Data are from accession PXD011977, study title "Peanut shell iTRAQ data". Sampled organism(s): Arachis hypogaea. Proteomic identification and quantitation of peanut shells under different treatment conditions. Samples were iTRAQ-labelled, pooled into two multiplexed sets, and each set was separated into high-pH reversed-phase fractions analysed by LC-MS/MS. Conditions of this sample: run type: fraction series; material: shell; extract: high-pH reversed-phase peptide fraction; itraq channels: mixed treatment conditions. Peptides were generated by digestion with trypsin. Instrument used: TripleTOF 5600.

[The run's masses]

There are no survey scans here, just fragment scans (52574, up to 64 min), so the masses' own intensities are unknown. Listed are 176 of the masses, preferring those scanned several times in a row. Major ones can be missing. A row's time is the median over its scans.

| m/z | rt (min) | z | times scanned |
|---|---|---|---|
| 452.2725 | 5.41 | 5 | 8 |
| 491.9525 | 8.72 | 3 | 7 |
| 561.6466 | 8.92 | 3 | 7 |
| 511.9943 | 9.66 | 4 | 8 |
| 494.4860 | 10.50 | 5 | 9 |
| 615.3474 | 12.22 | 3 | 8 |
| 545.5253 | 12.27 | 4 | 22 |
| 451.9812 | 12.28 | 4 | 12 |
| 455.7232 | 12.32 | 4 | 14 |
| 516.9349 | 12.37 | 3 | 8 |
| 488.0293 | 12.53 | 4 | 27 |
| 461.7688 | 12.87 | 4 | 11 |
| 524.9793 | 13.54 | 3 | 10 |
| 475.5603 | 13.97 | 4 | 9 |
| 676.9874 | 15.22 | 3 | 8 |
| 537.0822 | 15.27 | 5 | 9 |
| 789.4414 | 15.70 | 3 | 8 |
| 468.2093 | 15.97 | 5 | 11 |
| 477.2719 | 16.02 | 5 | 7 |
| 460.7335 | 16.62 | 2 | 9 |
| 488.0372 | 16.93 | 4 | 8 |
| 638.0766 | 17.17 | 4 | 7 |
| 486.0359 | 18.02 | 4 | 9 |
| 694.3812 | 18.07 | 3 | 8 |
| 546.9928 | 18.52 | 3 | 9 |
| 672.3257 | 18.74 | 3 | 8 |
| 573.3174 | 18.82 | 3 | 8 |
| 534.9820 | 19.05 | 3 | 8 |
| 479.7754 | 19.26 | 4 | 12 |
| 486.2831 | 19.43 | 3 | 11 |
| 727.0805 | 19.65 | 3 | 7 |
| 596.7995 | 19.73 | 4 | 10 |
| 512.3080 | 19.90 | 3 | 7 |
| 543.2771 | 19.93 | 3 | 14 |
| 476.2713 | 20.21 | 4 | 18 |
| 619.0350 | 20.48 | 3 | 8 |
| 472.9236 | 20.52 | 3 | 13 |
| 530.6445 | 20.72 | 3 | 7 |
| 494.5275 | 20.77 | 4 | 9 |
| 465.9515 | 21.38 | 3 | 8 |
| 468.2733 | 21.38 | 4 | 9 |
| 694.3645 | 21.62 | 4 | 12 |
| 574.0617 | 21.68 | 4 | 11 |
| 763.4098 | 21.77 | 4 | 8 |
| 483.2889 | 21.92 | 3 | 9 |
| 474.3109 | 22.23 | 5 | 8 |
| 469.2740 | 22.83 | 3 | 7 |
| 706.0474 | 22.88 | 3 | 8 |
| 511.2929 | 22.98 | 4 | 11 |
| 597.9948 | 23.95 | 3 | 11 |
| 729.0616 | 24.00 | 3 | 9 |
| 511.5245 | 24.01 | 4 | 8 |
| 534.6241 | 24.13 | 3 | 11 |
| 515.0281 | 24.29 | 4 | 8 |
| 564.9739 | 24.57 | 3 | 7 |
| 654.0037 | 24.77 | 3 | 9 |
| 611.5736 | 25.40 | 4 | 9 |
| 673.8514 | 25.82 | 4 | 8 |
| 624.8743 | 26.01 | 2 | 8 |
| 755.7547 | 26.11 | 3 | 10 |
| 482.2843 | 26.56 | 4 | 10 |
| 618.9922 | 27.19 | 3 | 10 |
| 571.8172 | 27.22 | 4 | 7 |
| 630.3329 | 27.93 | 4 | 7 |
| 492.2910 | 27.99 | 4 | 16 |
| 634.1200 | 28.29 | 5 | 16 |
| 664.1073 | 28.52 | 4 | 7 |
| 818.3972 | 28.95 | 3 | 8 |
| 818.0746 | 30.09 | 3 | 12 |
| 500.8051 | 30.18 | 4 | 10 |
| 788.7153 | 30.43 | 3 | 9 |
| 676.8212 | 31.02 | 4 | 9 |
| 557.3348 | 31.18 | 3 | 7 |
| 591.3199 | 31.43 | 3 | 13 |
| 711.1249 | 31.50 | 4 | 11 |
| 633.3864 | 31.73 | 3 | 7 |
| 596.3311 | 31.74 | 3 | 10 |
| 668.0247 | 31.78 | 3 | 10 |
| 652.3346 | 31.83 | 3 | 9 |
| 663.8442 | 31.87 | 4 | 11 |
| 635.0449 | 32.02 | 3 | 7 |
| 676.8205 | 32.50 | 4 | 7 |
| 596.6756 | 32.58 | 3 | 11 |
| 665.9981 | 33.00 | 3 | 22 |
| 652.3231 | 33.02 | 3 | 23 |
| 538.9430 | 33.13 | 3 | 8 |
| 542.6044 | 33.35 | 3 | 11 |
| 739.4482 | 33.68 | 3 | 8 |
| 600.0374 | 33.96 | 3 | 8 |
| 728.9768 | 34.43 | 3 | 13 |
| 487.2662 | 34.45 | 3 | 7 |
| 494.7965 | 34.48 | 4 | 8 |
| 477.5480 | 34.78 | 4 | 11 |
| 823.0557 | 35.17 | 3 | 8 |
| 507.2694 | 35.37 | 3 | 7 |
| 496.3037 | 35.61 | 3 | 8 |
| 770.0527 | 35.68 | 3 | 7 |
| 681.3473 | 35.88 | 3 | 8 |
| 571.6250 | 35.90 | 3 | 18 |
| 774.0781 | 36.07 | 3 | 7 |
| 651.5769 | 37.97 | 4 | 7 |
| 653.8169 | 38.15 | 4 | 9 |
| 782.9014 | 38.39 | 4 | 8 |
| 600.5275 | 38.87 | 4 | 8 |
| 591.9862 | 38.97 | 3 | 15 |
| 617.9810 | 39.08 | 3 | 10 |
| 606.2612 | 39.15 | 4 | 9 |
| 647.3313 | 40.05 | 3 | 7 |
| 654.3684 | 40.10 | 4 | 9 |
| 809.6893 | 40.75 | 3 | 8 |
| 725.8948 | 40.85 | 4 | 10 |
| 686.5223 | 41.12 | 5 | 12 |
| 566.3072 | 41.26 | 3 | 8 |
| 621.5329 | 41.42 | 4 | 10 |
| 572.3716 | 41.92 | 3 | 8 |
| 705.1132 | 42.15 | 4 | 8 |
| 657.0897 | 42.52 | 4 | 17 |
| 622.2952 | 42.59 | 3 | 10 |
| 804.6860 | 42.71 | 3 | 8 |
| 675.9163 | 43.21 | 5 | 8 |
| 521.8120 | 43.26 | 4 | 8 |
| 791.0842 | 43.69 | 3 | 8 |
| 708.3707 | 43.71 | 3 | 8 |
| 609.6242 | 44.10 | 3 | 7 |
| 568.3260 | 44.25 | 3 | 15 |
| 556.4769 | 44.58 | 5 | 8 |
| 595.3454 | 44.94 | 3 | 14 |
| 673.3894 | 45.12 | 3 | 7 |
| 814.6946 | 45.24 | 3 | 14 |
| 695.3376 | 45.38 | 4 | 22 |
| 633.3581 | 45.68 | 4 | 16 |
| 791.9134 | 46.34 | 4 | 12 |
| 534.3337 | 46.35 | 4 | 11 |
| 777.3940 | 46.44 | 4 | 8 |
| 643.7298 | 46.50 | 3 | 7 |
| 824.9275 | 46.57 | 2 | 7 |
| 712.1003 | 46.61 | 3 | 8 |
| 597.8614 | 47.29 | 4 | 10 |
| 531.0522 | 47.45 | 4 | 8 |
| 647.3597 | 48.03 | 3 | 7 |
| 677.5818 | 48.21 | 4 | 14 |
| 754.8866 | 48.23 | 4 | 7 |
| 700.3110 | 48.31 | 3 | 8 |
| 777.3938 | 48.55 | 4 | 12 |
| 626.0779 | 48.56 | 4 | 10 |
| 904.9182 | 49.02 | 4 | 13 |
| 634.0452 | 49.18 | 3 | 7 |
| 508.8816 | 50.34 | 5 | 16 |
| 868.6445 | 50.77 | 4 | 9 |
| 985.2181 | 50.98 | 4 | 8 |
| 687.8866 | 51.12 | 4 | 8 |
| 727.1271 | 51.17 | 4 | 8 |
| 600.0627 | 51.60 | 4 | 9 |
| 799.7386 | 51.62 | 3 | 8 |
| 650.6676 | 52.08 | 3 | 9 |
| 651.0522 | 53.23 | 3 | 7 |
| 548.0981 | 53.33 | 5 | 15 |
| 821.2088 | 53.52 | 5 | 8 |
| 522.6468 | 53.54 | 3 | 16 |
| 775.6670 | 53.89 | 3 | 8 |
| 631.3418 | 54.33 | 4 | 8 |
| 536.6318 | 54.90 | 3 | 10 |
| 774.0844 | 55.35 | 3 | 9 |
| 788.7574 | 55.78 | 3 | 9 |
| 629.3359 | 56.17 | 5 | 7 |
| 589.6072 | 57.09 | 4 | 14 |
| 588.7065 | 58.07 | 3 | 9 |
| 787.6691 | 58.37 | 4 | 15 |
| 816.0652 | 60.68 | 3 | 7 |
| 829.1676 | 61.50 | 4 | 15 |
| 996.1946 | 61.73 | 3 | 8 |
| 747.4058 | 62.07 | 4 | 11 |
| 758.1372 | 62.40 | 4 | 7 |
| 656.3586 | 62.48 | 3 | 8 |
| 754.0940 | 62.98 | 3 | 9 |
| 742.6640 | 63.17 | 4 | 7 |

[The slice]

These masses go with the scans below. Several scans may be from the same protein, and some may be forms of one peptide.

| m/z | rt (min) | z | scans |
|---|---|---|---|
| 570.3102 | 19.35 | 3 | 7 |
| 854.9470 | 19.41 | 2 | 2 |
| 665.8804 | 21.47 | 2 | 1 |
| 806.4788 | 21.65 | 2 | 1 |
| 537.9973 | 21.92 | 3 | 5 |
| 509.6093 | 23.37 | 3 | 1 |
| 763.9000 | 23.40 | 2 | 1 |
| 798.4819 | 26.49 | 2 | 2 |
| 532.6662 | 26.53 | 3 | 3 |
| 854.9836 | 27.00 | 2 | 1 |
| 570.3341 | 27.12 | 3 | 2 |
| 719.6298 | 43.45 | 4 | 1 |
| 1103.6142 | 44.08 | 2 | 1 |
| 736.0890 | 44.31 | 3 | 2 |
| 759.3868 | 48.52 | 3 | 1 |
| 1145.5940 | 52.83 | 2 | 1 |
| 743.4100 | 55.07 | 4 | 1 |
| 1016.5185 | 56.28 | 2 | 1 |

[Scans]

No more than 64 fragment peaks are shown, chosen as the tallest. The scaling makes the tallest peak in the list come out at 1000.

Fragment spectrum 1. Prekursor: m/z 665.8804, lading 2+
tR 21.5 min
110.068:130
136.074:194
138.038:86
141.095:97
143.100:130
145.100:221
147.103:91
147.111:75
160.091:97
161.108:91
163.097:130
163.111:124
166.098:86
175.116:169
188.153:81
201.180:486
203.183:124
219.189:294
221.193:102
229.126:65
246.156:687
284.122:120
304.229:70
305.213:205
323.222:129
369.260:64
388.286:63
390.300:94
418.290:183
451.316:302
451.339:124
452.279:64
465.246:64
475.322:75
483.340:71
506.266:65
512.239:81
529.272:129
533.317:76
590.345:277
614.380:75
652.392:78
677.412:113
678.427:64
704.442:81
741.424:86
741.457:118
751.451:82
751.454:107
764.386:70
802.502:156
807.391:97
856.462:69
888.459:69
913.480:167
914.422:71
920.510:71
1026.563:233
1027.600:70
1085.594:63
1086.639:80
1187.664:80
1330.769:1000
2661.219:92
Peptide call: [iTRAQ8plex]-LGDIVPADAR, 99%
Annotated peaks:
175.116	y1
229.126	y2-NH3
246.156	y2
284.122	PAD internal
305.213	whole tag
390.300	a1
418.290	b1
475.322	b2
512.239	y5-NH3
529.272	y5
590.345	b3
741.424	y7
802.502	b5
856.462	y8
913.480	y9
1085.594	b8
1330.769	parent

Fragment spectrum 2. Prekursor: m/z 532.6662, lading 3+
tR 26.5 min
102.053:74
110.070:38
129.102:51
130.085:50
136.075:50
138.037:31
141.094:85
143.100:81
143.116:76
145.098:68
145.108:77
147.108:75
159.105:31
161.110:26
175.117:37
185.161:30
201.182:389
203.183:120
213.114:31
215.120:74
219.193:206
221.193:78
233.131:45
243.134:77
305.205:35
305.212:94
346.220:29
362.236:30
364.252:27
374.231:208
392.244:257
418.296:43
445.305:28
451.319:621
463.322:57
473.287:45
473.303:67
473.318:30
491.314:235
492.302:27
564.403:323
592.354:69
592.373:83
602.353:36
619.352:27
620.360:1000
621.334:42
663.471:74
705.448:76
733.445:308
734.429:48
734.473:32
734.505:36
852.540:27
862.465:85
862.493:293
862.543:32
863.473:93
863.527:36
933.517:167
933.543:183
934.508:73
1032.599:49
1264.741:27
Peptide call: [iTRAQ8plex]-SVELEAVLK[iTRAQ8plex], 99%
Annotated peaks:
243.134	EL internal
305.212	whole tag
364.252	a1
392.244	b1
451.319	y1
463.322	a2
473.303	b2-H2O
491.314	b2
564.403	y2
592.354	a3
602.353	b3-H2O
620.360	b3
663.471	y3
705.448	a4
733.445	b4
734.505	y4
862.493	b5
933.517	b6
1032.599	b7

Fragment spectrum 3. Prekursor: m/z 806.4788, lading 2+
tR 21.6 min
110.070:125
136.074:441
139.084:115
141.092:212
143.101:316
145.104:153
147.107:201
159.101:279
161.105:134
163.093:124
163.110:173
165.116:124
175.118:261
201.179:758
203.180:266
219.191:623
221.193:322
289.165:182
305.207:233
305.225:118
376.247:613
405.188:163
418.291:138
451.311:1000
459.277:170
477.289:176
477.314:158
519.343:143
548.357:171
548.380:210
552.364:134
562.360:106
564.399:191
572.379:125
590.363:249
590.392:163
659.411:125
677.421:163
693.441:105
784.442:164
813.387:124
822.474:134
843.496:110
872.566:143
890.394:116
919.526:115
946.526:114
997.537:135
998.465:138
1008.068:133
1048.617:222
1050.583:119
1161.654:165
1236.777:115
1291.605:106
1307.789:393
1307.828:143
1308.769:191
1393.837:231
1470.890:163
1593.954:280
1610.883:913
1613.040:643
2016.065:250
Peptide call: [iTRAQ8plex]-ATISLEEIK[iTRAQ8plex], 99%
Annotated peaks:
305.207	whole tag
376.247	b1
451.311	y1
459.277	y5-H2O++
477.289	b2
564.399	y2
572.379	b3-H2O
590.392	b3
659.411	b4-H2O
677.421	b4
693.441	y3
822.474	y4
919.526	b6
1161.654	b8

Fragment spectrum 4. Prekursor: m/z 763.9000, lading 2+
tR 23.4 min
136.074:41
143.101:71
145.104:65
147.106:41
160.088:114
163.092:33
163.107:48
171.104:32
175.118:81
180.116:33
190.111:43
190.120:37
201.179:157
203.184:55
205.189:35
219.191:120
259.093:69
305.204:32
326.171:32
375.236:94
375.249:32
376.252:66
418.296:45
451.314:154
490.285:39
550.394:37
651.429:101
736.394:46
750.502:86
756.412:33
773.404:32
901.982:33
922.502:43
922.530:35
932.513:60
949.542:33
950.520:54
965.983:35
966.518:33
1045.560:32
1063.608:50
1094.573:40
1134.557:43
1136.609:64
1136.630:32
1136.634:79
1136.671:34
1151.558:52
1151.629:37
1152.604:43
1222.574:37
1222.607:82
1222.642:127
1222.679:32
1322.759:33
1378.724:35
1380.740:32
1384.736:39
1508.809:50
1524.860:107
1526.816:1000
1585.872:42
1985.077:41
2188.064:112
Peptide call: [iTRAQ8plex]-ANDSVFVDLSR, 90%
Annotated peaks:
175.118	y1
375.236	y3
376.252	b1
490.285	b2
736.394	y6
773.404	b5-H2O
922.502	y8
1134.557	b8-H2O
1151.558	y10
1152.604	b8
1526.816	parent

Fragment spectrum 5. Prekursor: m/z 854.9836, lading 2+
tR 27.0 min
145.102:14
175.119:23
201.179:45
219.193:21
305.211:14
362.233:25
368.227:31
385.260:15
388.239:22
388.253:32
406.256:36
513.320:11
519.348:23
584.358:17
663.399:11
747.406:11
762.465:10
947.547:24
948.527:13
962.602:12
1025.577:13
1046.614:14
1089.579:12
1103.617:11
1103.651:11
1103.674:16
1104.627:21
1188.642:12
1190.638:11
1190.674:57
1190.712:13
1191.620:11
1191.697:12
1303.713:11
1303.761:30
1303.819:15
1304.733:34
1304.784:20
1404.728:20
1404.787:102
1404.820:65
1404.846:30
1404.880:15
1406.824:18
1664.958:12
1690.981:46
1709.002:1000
Peptide call: [iTRAQ8plex]-TLSGVSLYAGAPLR, 90%
Annotated peaks:
175.119	y1
368.227	y3-NH3
385.260	y3
406.256	b1
513.320	y5
519.348	b2
584.358	y6
663.399	b4
747.406	y7
762.465	b5
947.547	y9
962.602	b7
1046.614	y10
1103.617	y11
1190.638	y12
1303.761	y13
1709.002	parent

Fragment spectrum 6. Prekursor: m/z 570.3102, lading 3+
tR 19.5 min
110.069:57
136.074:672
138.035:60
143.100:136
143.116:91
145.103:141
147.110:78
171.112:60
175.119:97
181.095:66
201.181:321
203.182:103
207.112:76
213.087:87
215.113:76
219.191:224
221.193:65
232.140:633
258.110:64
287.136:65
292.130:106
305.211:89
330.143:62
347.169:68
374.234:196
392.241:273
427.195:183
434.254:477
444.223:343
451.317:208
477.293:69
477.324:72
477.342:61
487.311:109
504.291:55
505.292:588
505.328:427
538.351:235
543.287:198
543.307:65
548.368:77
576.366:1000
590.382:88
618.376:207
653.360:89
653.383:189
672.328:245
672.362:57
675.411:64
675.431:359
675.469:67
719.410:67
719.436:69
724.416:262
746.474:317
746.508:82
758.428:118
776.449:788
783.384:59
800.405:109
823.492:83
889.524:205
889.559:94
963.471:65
Peptide call: [iTRAQ8plex]-SLAVAYQEVPDGR, 99%
Annotated peaks:
136.074	imm. Y
171.112	AV internal
175.119	y1
213.087	PD internal
215.113	y2-NH3
232.140	y2
258.110	QE internal
292.130	YQ internal
305.211	whole tag
330.143	y3-NH3
347.169	y3
392.241	b1
427.195	y4-NH3
444.223	y4
477.342	a2
487.311	b2-H2O
505.328	b2
543.287	y5
548.368	a3
576.366	b3
672.328	y6
675.431	b4
746.474	b5
800.405	y7
963.471	y8

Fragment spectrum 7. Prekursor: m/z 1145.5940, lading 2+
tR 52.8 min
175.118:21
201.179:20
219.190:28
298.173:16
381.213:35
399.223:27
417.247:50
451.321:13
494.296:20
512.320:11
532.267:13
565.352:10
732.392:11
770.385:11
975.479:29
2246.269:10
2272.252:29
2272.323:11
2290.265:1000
Peptide call: [Acetyl]-AAITLEEIK[iTRAQ8plex]NETVDLER, 99%
Annotated peaks:
175.118	y1
298.173	b3
381.213	b4-H2O
399.223	b4
417.247	y3
494.296	b5-H2O
532.267	y4
732.392	y6
770.385	b7
975.479	y8

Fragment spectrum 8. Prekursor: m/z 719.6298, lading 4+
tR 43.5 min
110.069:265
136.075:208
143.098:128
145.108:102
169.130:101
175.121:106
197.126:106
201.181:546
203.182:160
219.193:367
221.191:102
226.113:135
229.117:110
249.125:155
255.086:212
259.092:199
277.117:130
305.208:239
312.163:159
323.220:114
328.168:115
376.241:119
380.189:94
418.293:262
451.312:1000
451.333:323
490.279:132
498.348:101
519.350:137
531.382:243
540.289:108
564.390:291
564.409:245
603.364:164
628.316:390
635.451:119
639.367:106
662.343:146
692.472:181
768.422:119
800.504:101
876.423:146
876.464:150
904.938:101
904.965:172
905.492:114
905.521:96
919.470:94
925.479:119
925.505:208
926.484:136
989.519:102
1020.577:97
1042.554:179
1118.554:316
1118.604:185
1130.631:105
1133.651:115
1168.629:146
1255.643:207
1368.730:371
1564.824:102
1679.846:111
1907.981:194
Peptide call: [iTRAQ8plex]-NENVDLEHIPVDEVFEQLK[iTRAQ8plex], 99%
Annotated peaks:
110.069	imm. H
451.312	y1
564.409	y2
628.316	b8++
662.343	b3
692.472	y3
876.423	b5
904.965	b13++
989.519	b6
1118.554	b7
1255.643	b8
1368.730	b9
1564.824	b11
1679.846	b12
1907.981	b14

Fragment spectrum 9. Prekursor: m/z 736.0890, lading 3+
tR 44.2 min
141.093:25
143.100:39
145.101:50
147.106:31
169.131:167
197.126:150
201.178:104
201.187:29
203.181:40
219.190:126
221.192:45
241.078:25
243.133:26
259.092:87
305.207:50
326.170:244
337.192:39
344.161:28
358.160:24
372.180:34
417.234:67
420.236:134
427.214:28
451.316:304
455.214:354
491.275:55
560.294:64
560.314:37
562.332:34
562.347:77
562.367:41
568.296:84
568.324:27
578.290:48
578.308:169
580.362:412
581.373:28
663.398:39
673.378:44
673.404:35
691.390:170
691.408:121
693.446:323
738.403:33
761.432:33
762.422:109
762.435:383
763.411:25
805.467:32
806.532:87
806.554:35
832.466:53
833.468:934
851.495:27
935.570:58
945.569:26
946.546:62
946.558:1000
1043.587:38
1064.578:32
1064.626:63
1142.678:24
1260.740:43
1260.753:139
Peptide call: [iTRAQ8plex]-DASIAALPVEELIEK[iTRAQ8plex], 99%
Annotated peaks:
197.126	PV internal
243.133	EL internal
259.092	EE internal
326.170	PVE internal
358.160	VEE internal
372.180	EEL internal
420.236	b1
451.316	y1
455.214	PVEE internal
491.275	b2
560.294	b3-H2O
562.347	y2-H2O
568.296	PVEEL internal
578.308	b3
580.362	y2
663.398	a4
673.378	b4-H2O
691.390	b4
693.446	y3
762.435	b5
805.467	a6
806.532	y4
833.468	b6
935.570	y5
946.546	b7
1043.587	b8
1064.626	y6
1142.678	b9
1260.740	y8

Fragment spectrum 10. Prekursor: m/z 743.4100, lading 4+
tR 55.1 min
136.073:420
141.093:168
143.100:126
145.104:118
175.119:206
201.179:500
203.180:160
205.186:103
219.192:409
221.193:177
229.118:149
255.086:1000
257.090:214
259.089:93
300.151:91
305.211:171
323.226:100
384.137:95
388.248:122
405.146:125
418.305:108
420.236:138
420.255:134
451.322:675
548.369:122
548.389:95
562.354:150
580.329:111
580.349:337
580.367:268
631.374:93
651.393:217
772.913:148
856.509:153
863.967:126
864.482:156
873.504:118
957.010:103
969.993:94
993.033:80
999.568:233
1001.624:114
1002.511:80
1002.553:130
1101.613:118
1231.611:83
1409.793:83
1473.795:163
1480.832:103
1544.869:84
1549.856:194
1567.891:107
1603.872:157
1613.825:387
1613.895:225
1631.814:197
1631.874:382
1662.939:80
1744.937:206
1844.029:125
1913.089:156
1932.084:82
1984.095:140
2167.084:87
Peptide call: [iTRAQ8plex]-DM[Oxidation]K[iTRAQ8plex]PETFASLVSALLYEK[iTRAQ8plex], 99%
Annotated peaks:
136.073	imm. Y
305.211	whole tag
420.236	b1
451.322	y1
562.354	y2-H2O
580.367	y2
772.913	b8++
856.509	y4
863.967	b10-H2O++
864.482	y13-H2O++
873.504	y13++
957.010	b12-H2O++
993.033	b13-NH3++
999.568	b3
1409.793	y10-NH3
1473.795	b7
1480.832	y11-NH3
1603.872	a9
1613.825	b9-H2O
1631.874	b9
1744.937	b10
1844.029	b11
1984.095	b13-H2O

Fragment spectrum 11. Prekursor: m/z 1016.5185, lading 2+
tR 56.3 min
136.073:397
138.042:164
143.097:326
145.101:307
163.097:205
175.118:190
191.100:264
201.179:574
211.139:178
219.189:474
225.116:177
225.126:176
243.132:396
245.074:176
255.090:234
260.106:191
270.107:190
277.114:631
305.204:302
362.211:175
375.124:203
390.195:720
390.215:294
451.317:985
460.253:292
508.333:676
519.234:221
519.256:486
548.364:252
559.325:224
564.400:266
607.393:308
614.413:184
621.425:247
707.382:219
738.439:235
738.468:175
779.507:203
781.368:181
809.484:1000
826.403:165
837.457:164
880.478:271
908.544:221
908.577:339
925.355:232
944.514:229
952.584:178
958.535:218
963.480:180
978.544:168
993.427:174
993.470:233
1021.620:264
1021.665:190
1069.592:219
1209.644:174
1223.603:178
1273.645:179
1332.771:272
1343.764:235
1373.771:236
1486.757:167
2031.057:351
Peptide call: [Acetyl]-SIFEYNGSALVAMVGK[iTRAQ8plex], 99%
Annotated peaks:
136.073	imm. Y
225.126	b2-H2O
243.132	b2
362.211	a3
390.195	b3
451.317	y1
508.333	y2
519.234	b4
607.393	y3
738.439	y4
809.484	y5
908.544	y6
993.427	b9-H2O
1021.620	y7
1223.603	b11
1332.771	y11-H2O

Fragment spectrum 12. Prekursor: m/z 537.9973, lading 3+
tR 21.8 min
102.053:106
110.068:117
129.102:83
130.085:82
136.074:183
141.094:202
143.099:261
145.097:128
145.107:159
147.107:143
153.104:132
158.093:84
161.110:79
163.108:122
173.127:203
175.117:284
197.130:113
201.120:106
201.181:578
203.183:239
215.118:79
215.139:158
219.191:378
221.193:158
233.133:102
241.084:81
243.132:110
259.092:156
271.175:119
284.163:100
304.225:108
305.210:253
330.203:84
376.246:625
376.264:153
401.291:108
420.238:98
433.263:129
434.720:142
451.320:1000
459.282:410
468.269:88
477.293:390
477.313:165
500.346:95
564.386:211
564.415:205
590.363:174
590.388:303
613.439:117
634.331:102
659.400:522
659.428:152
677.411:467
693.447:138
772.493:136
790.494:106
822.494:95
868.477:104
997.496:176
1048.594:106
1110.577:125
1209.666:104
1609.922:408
The same neutral mass as scan 3, at another charge and at about the same time. Recurring here: that scan's b1, b2, b3, b4, y1 and y3.
Peptide call: [iTRAQ8plex]-ATISLEEIK[iTRAQ8plex], 99%
Annotated peaks:
376.246	b1
451.320	y1
459.282	b2-H2O
477.293	b2
590.388	b3
659.400	b4-H2O
677.411	b4
693.447	y3
772.493	b5-H2O
790.494	b5
822.494	y4
1048.594	b7
Likely also present: [iTRAQ8plex]-YREDELVILR/3 at m/z 537.31, with y3 401.291, y5 613.439, b5 997.496, b6 1110.577

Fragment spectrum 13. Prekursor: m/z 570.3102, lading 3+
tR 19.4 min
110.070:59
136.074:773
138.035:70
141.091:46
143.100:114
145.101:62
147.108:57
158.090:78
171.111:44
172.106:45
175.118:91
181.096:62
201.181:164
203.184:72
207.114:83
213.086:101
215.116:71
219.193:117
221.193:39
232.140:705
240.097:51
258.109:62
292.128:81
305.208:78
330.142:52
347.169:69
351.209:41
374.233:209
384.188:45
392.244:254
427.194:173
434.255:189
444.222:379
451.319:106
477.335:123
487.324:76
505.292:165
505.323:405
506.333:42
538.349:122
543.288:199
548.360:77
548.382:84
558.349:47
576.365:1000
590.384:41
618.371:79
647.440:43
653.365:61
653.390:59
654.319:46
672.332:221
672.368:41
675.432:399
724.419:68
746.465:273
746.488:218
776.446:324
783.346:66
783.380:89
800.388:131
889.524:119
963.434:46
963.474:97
Same precursor as scan 6 and at about the same time. The peaks in common include that scan's b5, y1, y2, y3, y4, y5, y6 and y7.
Peptide call: [iTRAQ8plex]-SLAVAYQEVPDGR, 99%
Annotated peaks:
136.074	imm. Y
158.090	y1-NH3
171.111	AV internal
175.118	y1
213.086	PD internal
215.116	y2-NH3
232.140	y2
240.097	QE-H2O internal
258.109	QE internal
292.128	YQ internal
330.142	y3-NH3
347.169	y3
392.244	b1
427.194	y4-NH3
444.222	y4
477.335	a2
487.324	b2-H2O
505.323	b2
543.288	y5
558.349	b3-H2O
576.365	b3
647.440	a4
654.319	y6-H2O
672.332	y6
675.432	b4
746.465	b5
800.388	y7

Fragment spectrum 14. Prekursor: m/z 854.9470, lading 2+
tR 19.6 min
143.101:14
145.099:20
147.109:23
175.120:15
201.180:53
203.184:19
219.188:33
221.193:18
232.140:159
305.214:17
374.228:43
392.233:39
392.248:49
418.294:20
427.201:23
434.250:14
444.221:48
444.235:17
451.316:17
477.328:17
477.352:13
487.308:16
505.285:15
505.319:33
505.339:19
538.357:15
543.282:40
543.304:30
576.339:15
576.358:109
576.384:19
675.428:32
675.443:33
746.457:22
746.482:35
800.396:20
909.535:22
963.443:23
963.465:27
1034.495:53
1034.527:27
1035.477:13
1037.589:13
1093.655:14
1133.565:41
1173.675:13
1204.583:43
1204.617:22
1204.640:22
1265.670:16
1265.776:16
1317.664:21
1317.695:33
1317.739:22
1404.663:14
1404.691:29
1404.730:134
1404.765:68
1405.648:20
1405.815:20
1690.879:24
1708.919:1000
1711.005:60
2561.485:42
Same neutral mass as scan 6, at another charge and at about the same time. Shared peaks include scan 6's b3, b4, b5, y1, y2, y4, y5 and y7.
Peptide call: [iTRAQ8plex]-SLAVAYQEVPDGR, 99%
Annotated peaks:
175.120	y1
232.140	y2
305.214	whole tag
392.248	b1
427.201	y4-NH3
444.221	y4
477.328	a2
505.319	b2
543.282	y5
576.358	b3
675.428	b4
746.482	b5
800.396	y7
909.535	b6
963.443	y8
1034.495	y9
1037.589	b7
1133.565	y10
1204.583	y11
1317.664	y12
1708.919	parent

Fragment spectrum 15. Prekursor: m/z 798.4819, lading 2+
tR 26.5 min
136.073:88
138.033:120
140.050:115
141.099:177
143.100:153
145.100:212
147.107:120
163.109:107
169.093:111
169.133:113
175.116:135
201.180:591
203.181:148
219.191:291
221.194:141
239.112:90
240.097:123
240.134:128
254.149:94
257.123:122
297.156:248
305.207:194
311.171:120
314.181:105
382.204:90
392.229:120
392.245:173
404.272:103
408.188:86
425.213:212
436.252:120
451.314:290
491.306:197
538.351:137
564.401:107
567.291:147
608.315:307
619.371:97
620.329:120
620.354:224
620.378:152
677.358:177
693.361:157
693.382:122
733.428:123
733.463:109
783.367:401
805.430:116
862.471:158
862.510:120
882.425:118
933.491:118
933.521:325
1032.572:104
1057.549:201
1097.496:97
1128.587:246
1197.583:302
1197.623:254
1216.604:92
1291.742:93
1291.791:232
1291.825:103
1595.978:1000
Same neutral mass as scan 2, at another charge and at about the same time. Recurring here: that scan's b1, b2, b3, b4, b6, y1 and y2.
Peptide call: [iTRAQ8plex]-SVELEAVLK[iTRAQ8plex], 99%
Annotated peaks:
305.207	whole tag
392.245	b1
451.314	y1
491.306	b2
564.401	y2
620.354	b3
733.428	b4
862.471	b5
933.521	b6
1032.572	b7
1595.978	parent

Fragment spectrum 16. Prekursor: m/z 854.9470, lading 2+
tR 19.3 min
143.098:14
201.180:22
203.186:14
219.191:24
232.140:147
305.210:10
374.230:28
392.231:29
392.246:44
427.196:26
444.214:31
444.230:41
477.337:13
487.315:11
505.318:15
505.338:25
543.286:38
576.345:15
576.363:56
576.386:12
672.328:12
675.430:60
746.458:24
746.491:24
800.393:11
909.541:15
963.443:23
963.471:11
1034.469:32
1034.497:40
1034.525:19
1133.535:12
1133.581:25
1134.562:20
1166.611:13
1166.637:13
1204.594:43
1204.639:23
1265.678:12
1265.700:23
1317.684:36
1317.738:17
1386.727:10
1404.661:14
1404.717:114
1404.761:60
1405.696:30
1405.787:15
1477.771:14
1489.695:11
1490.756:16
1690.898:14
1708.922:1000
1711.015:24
The same precursor as scan 14 and at about the same time. Recurring here: scan 14's y4, y5, y7, y8, y9, y10, y11 and y12.
Peptide call: [iTRAQ8plex]-SLAVAYQEVPDGR, 99%
Annotated peaks:
232.140	y2
305.210	whole tag
392.246	b1
427.196	y4-NH3
444.214	y4
477.337	a2
487.315	b2-H2O
505.338	b2
543.286	y5
576.363	b3
672.328	y6
675.430	b4
746.458	b5
800.393	y7
909.541	b6
963.443	y8
1034.497	y9
1133.581	y10
1166.637	b8
1204.594	y11
1265.700	b9
1317.684	y12
1477.771	b11
1708.922	parent

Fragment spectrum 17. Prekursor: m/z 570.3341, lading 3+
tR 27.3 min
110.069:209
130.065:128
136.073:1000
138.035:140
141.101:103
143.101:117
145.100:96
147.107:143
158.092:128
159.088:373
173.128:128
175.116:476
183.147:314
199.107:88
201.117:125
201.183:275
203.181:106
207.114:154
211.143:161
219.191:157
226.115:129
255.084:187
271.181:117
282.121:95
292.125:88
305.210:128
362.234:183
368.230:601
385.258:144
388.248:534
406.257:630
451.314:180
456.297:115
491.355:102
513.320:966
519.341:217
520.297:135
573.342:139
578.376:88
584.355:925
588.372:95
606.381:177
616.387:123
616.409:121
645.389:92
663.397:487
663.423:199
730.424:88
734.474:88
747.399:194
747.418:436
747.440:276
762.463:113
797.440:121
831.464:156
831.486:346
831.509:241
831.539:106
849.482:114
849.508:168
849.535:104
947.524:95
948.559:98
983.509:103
The same neutral mass as scan 5, in a different charge state and at about the same time. The peaks in common include that scan's b2, b4, b5, y1, y3, y5, y6 and y7.
Peptide call: [iTRAQ8plex]-TLSGVSLYAGAPLR, 99%
Annotated peaks:
136.073	imm. Y
158.092	y1-NH3
175.116	y1
211.143	PL internal
271.181	y2-NH3
368.230	y3-NH3
385.258	y3
406.257	b1
456.297	y4
491.355	a2
513.320	y5
519.341	b2
578.376	a3
584.355	y6
588.372	b3-H2O
606.381	b3
645.389	b4-H2O
663.397	b4
734.474	a5
747.418	y7
762.463	b5
831.486	b6-H2O
849.508	b6
947.524	y9

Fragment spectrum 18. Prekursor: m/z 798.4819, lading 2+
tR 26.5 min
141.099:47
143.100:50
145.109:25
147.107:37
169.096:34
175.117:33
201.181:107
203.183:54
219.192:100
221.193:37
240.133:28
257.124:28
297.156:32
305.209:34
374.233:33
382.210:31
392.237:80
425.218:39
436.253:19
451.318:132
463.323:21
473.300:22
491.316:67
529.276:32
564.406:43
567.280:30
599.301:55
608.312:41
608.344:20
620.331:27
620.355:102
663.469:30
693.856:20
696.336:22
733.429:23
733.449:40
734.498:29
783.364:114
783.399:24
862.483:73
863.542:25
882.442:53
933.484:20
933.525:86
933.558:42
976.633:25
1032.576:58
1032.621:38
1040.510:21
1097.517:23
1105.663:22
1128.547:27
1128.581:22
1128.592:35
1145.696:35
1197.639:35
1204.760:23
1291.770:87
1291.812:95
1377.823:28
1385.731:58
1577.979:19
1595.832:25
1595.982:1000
Same precursor as scan 15 and at about the same time. The peaks in common include scan 15's b2, b3, b5, b6, b7, y1 and y2.
Peptide call: [iTRAQ8plex]-SVELEAVLK[iTRAQ8plex], 99%
Annotated peaks:
451.318	y1
463.323	a2
473.300	b2-H2O
491.316	b2
564.406	y2
620.355	b3
663.469	y3
733.449	b4
734.498	y4
862.483	b5
863.542	y5
933.525	b6
976.633	y6
1032.576	b7
1105.663	y7
1204.760	y8
1595.982	parent

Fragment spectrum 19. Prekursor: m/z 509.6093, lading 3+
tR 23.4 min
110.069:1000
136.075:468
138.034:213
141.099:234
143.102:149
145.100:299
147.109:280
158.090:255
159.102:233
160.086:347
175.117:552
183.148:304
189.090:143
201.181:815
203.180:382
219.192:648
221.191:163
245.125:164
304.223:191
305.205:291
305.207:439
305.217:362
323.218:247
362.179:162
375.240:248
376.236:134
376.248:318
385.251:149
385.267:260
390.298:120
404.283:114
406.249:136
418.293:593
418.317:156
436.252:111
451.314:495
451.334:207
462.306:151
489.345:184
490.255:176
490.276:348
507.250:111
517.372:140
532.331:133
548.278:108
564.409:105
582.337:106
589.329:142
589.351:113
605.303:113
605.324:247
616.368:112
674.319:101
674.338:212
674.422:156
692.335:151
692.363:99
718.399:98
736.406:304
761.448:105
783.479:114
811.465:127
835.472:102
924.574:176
Same neutral mass as scan 4, at another charge and at about the same time. The peaks in common include that scan's b1, y1, y3 and y6.
Peptide call: [iTRAQ8plex]-ANDSVFVDLSR, 99%
Annotated peaks:
158.090	y1-NH3
175.117	y1
245.125	y2-NH3
305.217	whole tag
375.240	y3
376.248	b1
462.306	a2
490.255	y4
589.329	y5
605.324	b3
674.338	b4-H2O
692.363	b4
718.399	y6-H2O
736.406	y6
835.472	y7

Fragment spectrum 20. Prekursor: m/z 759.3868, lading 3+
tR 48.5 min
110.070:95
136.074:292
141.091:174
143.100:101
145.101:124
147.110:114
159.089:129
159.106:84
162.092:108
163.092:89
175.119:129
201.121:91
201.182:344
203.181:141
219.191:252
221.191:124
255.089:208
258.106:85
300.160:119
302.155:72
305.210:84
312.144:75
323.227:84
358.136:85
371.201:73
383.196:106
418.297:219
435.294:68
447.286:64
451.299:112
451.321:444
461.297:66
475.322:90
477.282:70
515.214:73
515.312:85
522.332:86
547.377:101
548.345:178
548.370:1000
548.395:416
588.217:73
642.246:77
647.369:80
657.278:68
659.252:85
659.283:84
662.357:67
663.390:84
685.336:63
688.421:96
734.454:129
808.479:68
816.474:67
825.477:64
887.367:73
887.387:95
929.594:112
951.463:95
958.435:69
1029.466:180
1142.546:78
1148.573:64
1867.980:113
Peptide call: TENQDAIDAAIVGMLADPK[iTRAQ8plex], 80%
Annotated peaks:
258.106	DAA internal
305.210	whole tag
358.136	NQD internal
451.321	y1
548.370	y2
588.217	b5
642.246	b6-NH3
659.252	b6
663.390	y3
887.367	b8
1029.466	b10
1142.546	b11

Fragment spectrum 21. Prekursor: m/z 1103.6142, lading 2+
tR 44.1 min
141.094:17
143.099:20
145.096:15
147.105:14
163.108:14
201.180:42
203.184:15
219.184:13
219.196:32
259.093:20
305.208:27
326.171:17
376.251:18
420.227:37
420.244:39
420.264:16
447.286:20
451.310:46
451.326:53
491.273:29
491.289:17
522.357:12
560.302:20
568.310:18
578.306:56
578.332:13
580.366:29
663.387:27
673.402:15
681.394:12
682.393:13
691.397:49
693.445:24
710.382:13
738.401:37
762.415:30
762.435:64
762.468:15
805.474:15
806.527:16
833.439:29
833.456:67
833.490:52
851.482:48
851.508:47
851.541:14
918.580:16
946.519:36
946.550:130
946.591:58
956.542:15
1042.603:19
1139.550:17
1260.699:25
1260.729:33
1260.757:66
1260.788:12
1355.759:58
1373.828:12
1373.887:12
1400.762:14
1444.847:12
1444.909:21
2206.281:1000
The same neutral mass as scan 9, in a different charge state and at about the same time. The peaks in common include scan 9's b5, b6, b7, y1, y2, y3, y4 and y8.
Peptide call: [iTRAQ8plex]-DASIAALPVEELIEK[iTRAQ8plex], 99%
Annotated peaks:
326.171	PVE internal
420.244	b1
451.326	y1
491.273	b2
560.302	b3-H2O
578.306	b3
580.366	y2
691.397	b4
693.445	y3
762.435	b5
805.474	a6
806.527	y4
833.456	b6
946.550	b7
1260.729	y8
1373.828	y9
1400.762	b11
1444.847	y10
2206.281	parent

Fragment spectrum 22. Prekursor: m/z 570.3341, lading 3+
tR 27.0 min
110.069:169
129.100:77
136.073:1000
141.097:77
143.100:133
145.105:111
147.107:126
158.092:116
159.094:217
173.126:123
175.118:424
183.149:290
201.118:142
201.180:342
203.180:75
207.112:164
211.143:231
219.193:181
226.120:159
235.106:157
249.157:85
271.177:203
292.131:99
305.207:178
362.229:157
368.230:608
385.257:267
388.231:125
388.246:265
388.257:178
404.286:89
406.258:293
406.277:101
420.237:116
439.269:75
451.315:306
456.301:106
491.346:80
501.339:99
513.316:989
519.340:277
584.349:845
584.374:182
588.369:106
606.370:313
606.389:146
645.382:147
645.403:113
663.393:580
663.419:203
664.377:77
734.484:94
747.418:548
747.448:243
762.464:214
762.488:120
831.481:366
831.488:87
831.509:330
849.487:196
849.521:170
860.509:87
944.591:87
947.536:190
The same precursor as scan 17 and at about the same time. The peaks in common include scan 17's b5, y1, y3, y4, y5, y6, y7 and y9.
Peptide call: [iTRAQ8plex]-TLSGVSLYAGAPLR, 99%
Annotated peaks:
136.073	imm. Y
158.092	y1-NH3
175.118	y1
183.149	PL-CO internal
207.112	YA-CO internal
211.143	PL internal
226.120	GAP internal
235.106	YA internal
271.177	y2-NH3
292.131	YAG internal
368.230	y3-NH3
385.257	y3
406.258	b1
439.269	y4-NH3
456.301	y4
491.346	a2
501.339	b2-H2O
513.316	y5
519.340	b2
584.349	y6
588.369	b3-H2O
606.370	b3
645.382	b4-H2O
663.393	b4
747.418	y7
762.464	b5
831.488	b6-H2O
849.487	b6
860.509	y8
947.536	y9

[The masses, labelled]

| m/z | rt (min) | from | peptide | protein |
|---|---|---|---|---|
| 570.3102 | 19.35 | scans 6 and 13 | [iTRAQ8plex]-SLAVAYQEVPDGR | a variant or close relative of Plasma membrane ATPase (A0A445DHT1) |
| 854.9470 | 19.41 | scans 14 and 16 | [iTRAQ8plex]-SLAVAYQEVPDGR | a variant or close relative of Plasma membrane ATPase (A0A445DHT1) |
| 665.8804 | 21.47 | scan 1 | [iTRAQ8plex]-LGDIVPADAR | Plasma membrane ATPase (A0A445DHT1) |
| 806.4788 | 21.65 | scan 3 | [iTRAQ8plex]-ATISLEEIK[iTRAQ8plex] | Plasma membrane ATPase (A0A445DHT1) |
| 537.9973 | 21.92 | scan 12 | [iTRAQ8plex]-ATISLEEIK[iTRAQ8plex] | Plasma membrane ATPase (A0A445DHT1) |
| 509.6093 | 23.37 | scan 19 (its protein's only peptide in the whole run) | [iTRAQ8plex]-ANDSVFVDLSR | BZIP domain-containing protein (A0A445BS47) (rests on one peptide) |
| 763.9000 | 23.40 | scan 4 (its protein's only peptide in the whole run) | [iTRAQ8plex]-ANDSVFVDLSR | BZIP domain-containing protein (A0A445BS47) (rests on one peptide) |
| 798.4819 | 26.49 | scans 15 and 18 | [iTRAQ8plex]-SVELEAVLK[iTRAQ8plex] | a variant or close relative of Plasma membrane ATPase (A0A445DHT1) |
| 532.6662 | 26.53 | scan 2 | [iTRAQ8plex]-SVELEAVLK[iTRAQ8plex] | a variant or close relative of Plasma membrane ATPase (A0A445DHT1) |
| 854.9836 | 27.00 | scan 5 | [iTRAQ8plex]-TLSGVSLYAGAPLR | Subtilisin-like protease SBT1.6 (A0A445A862) |
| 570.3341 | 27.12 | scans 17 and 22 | [iTRAQ8plex]-TLSGVSLYAGAPLR | Subtilisin-like protease SBT1.6 (A0A445A862) |
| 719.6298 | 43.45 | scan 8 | [iTRAQ8plex]-NENVDLEHIPVDEVFEQLK[iTRAQ8plex] | a variant or close relative of Plasma membrane ATPase (A0A445DHT1) |
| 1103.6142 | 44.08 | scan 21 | [iTRAQ8plex]-DASIAALPVEELIEK[iTRAQ8plex] | Plasma membrane ATPase (A0A445DHT1) |
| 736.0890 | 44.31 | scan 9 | [iTRAQ8plex]-DASIAALPVEELIEK[iTRAQ8plex] | Plasma membrane ATPase (A0A445DHT1) |
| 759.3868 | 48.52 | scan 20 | TENQDAIDAAIVGMLADPK[iTRAQ8plex] (uncertain) | Plasma membrane ATPase (A0A445DHT1), if the peptide is right |
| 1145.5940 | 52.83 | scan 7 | [Acetyl]-AAITLEEIK[iTRAQ8plex]NETVDLER | a variant or close relative of Plasma membrane ATPase (A0A445DHT1) |
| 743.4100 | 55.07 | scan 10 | [iTRAQ8plex]-DM[Oxidation]K[iTRAQ8plex]PETFASLVSALLYEK[iTRAQ8plex] | Proteasome subunit beta (A0A445D0T6) |
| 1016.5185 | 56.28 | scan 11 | [Acetyl]-SIFEYNGSALVAMVGK[iTRAQ8plex] | Proteasome subunit beta (A0A445D0T6) |

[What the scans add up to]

- Scans 1, 2, 3, 6, 7, 8, 9, 12, 13, 14, 15, 16, 18 and 21: 7 peptides of Plasma membrane ATPase (Ahy_A04g020463, A0A445DHT1) or of its close relatives. Scan 20 may belong here too.
- Scans 10 and 11: 2 peptides of Proteasome subunit beta (Ahy_A05g022541, A0A445D0T6). These scans cover residues 2-17 and 81-98 of its 204 residues.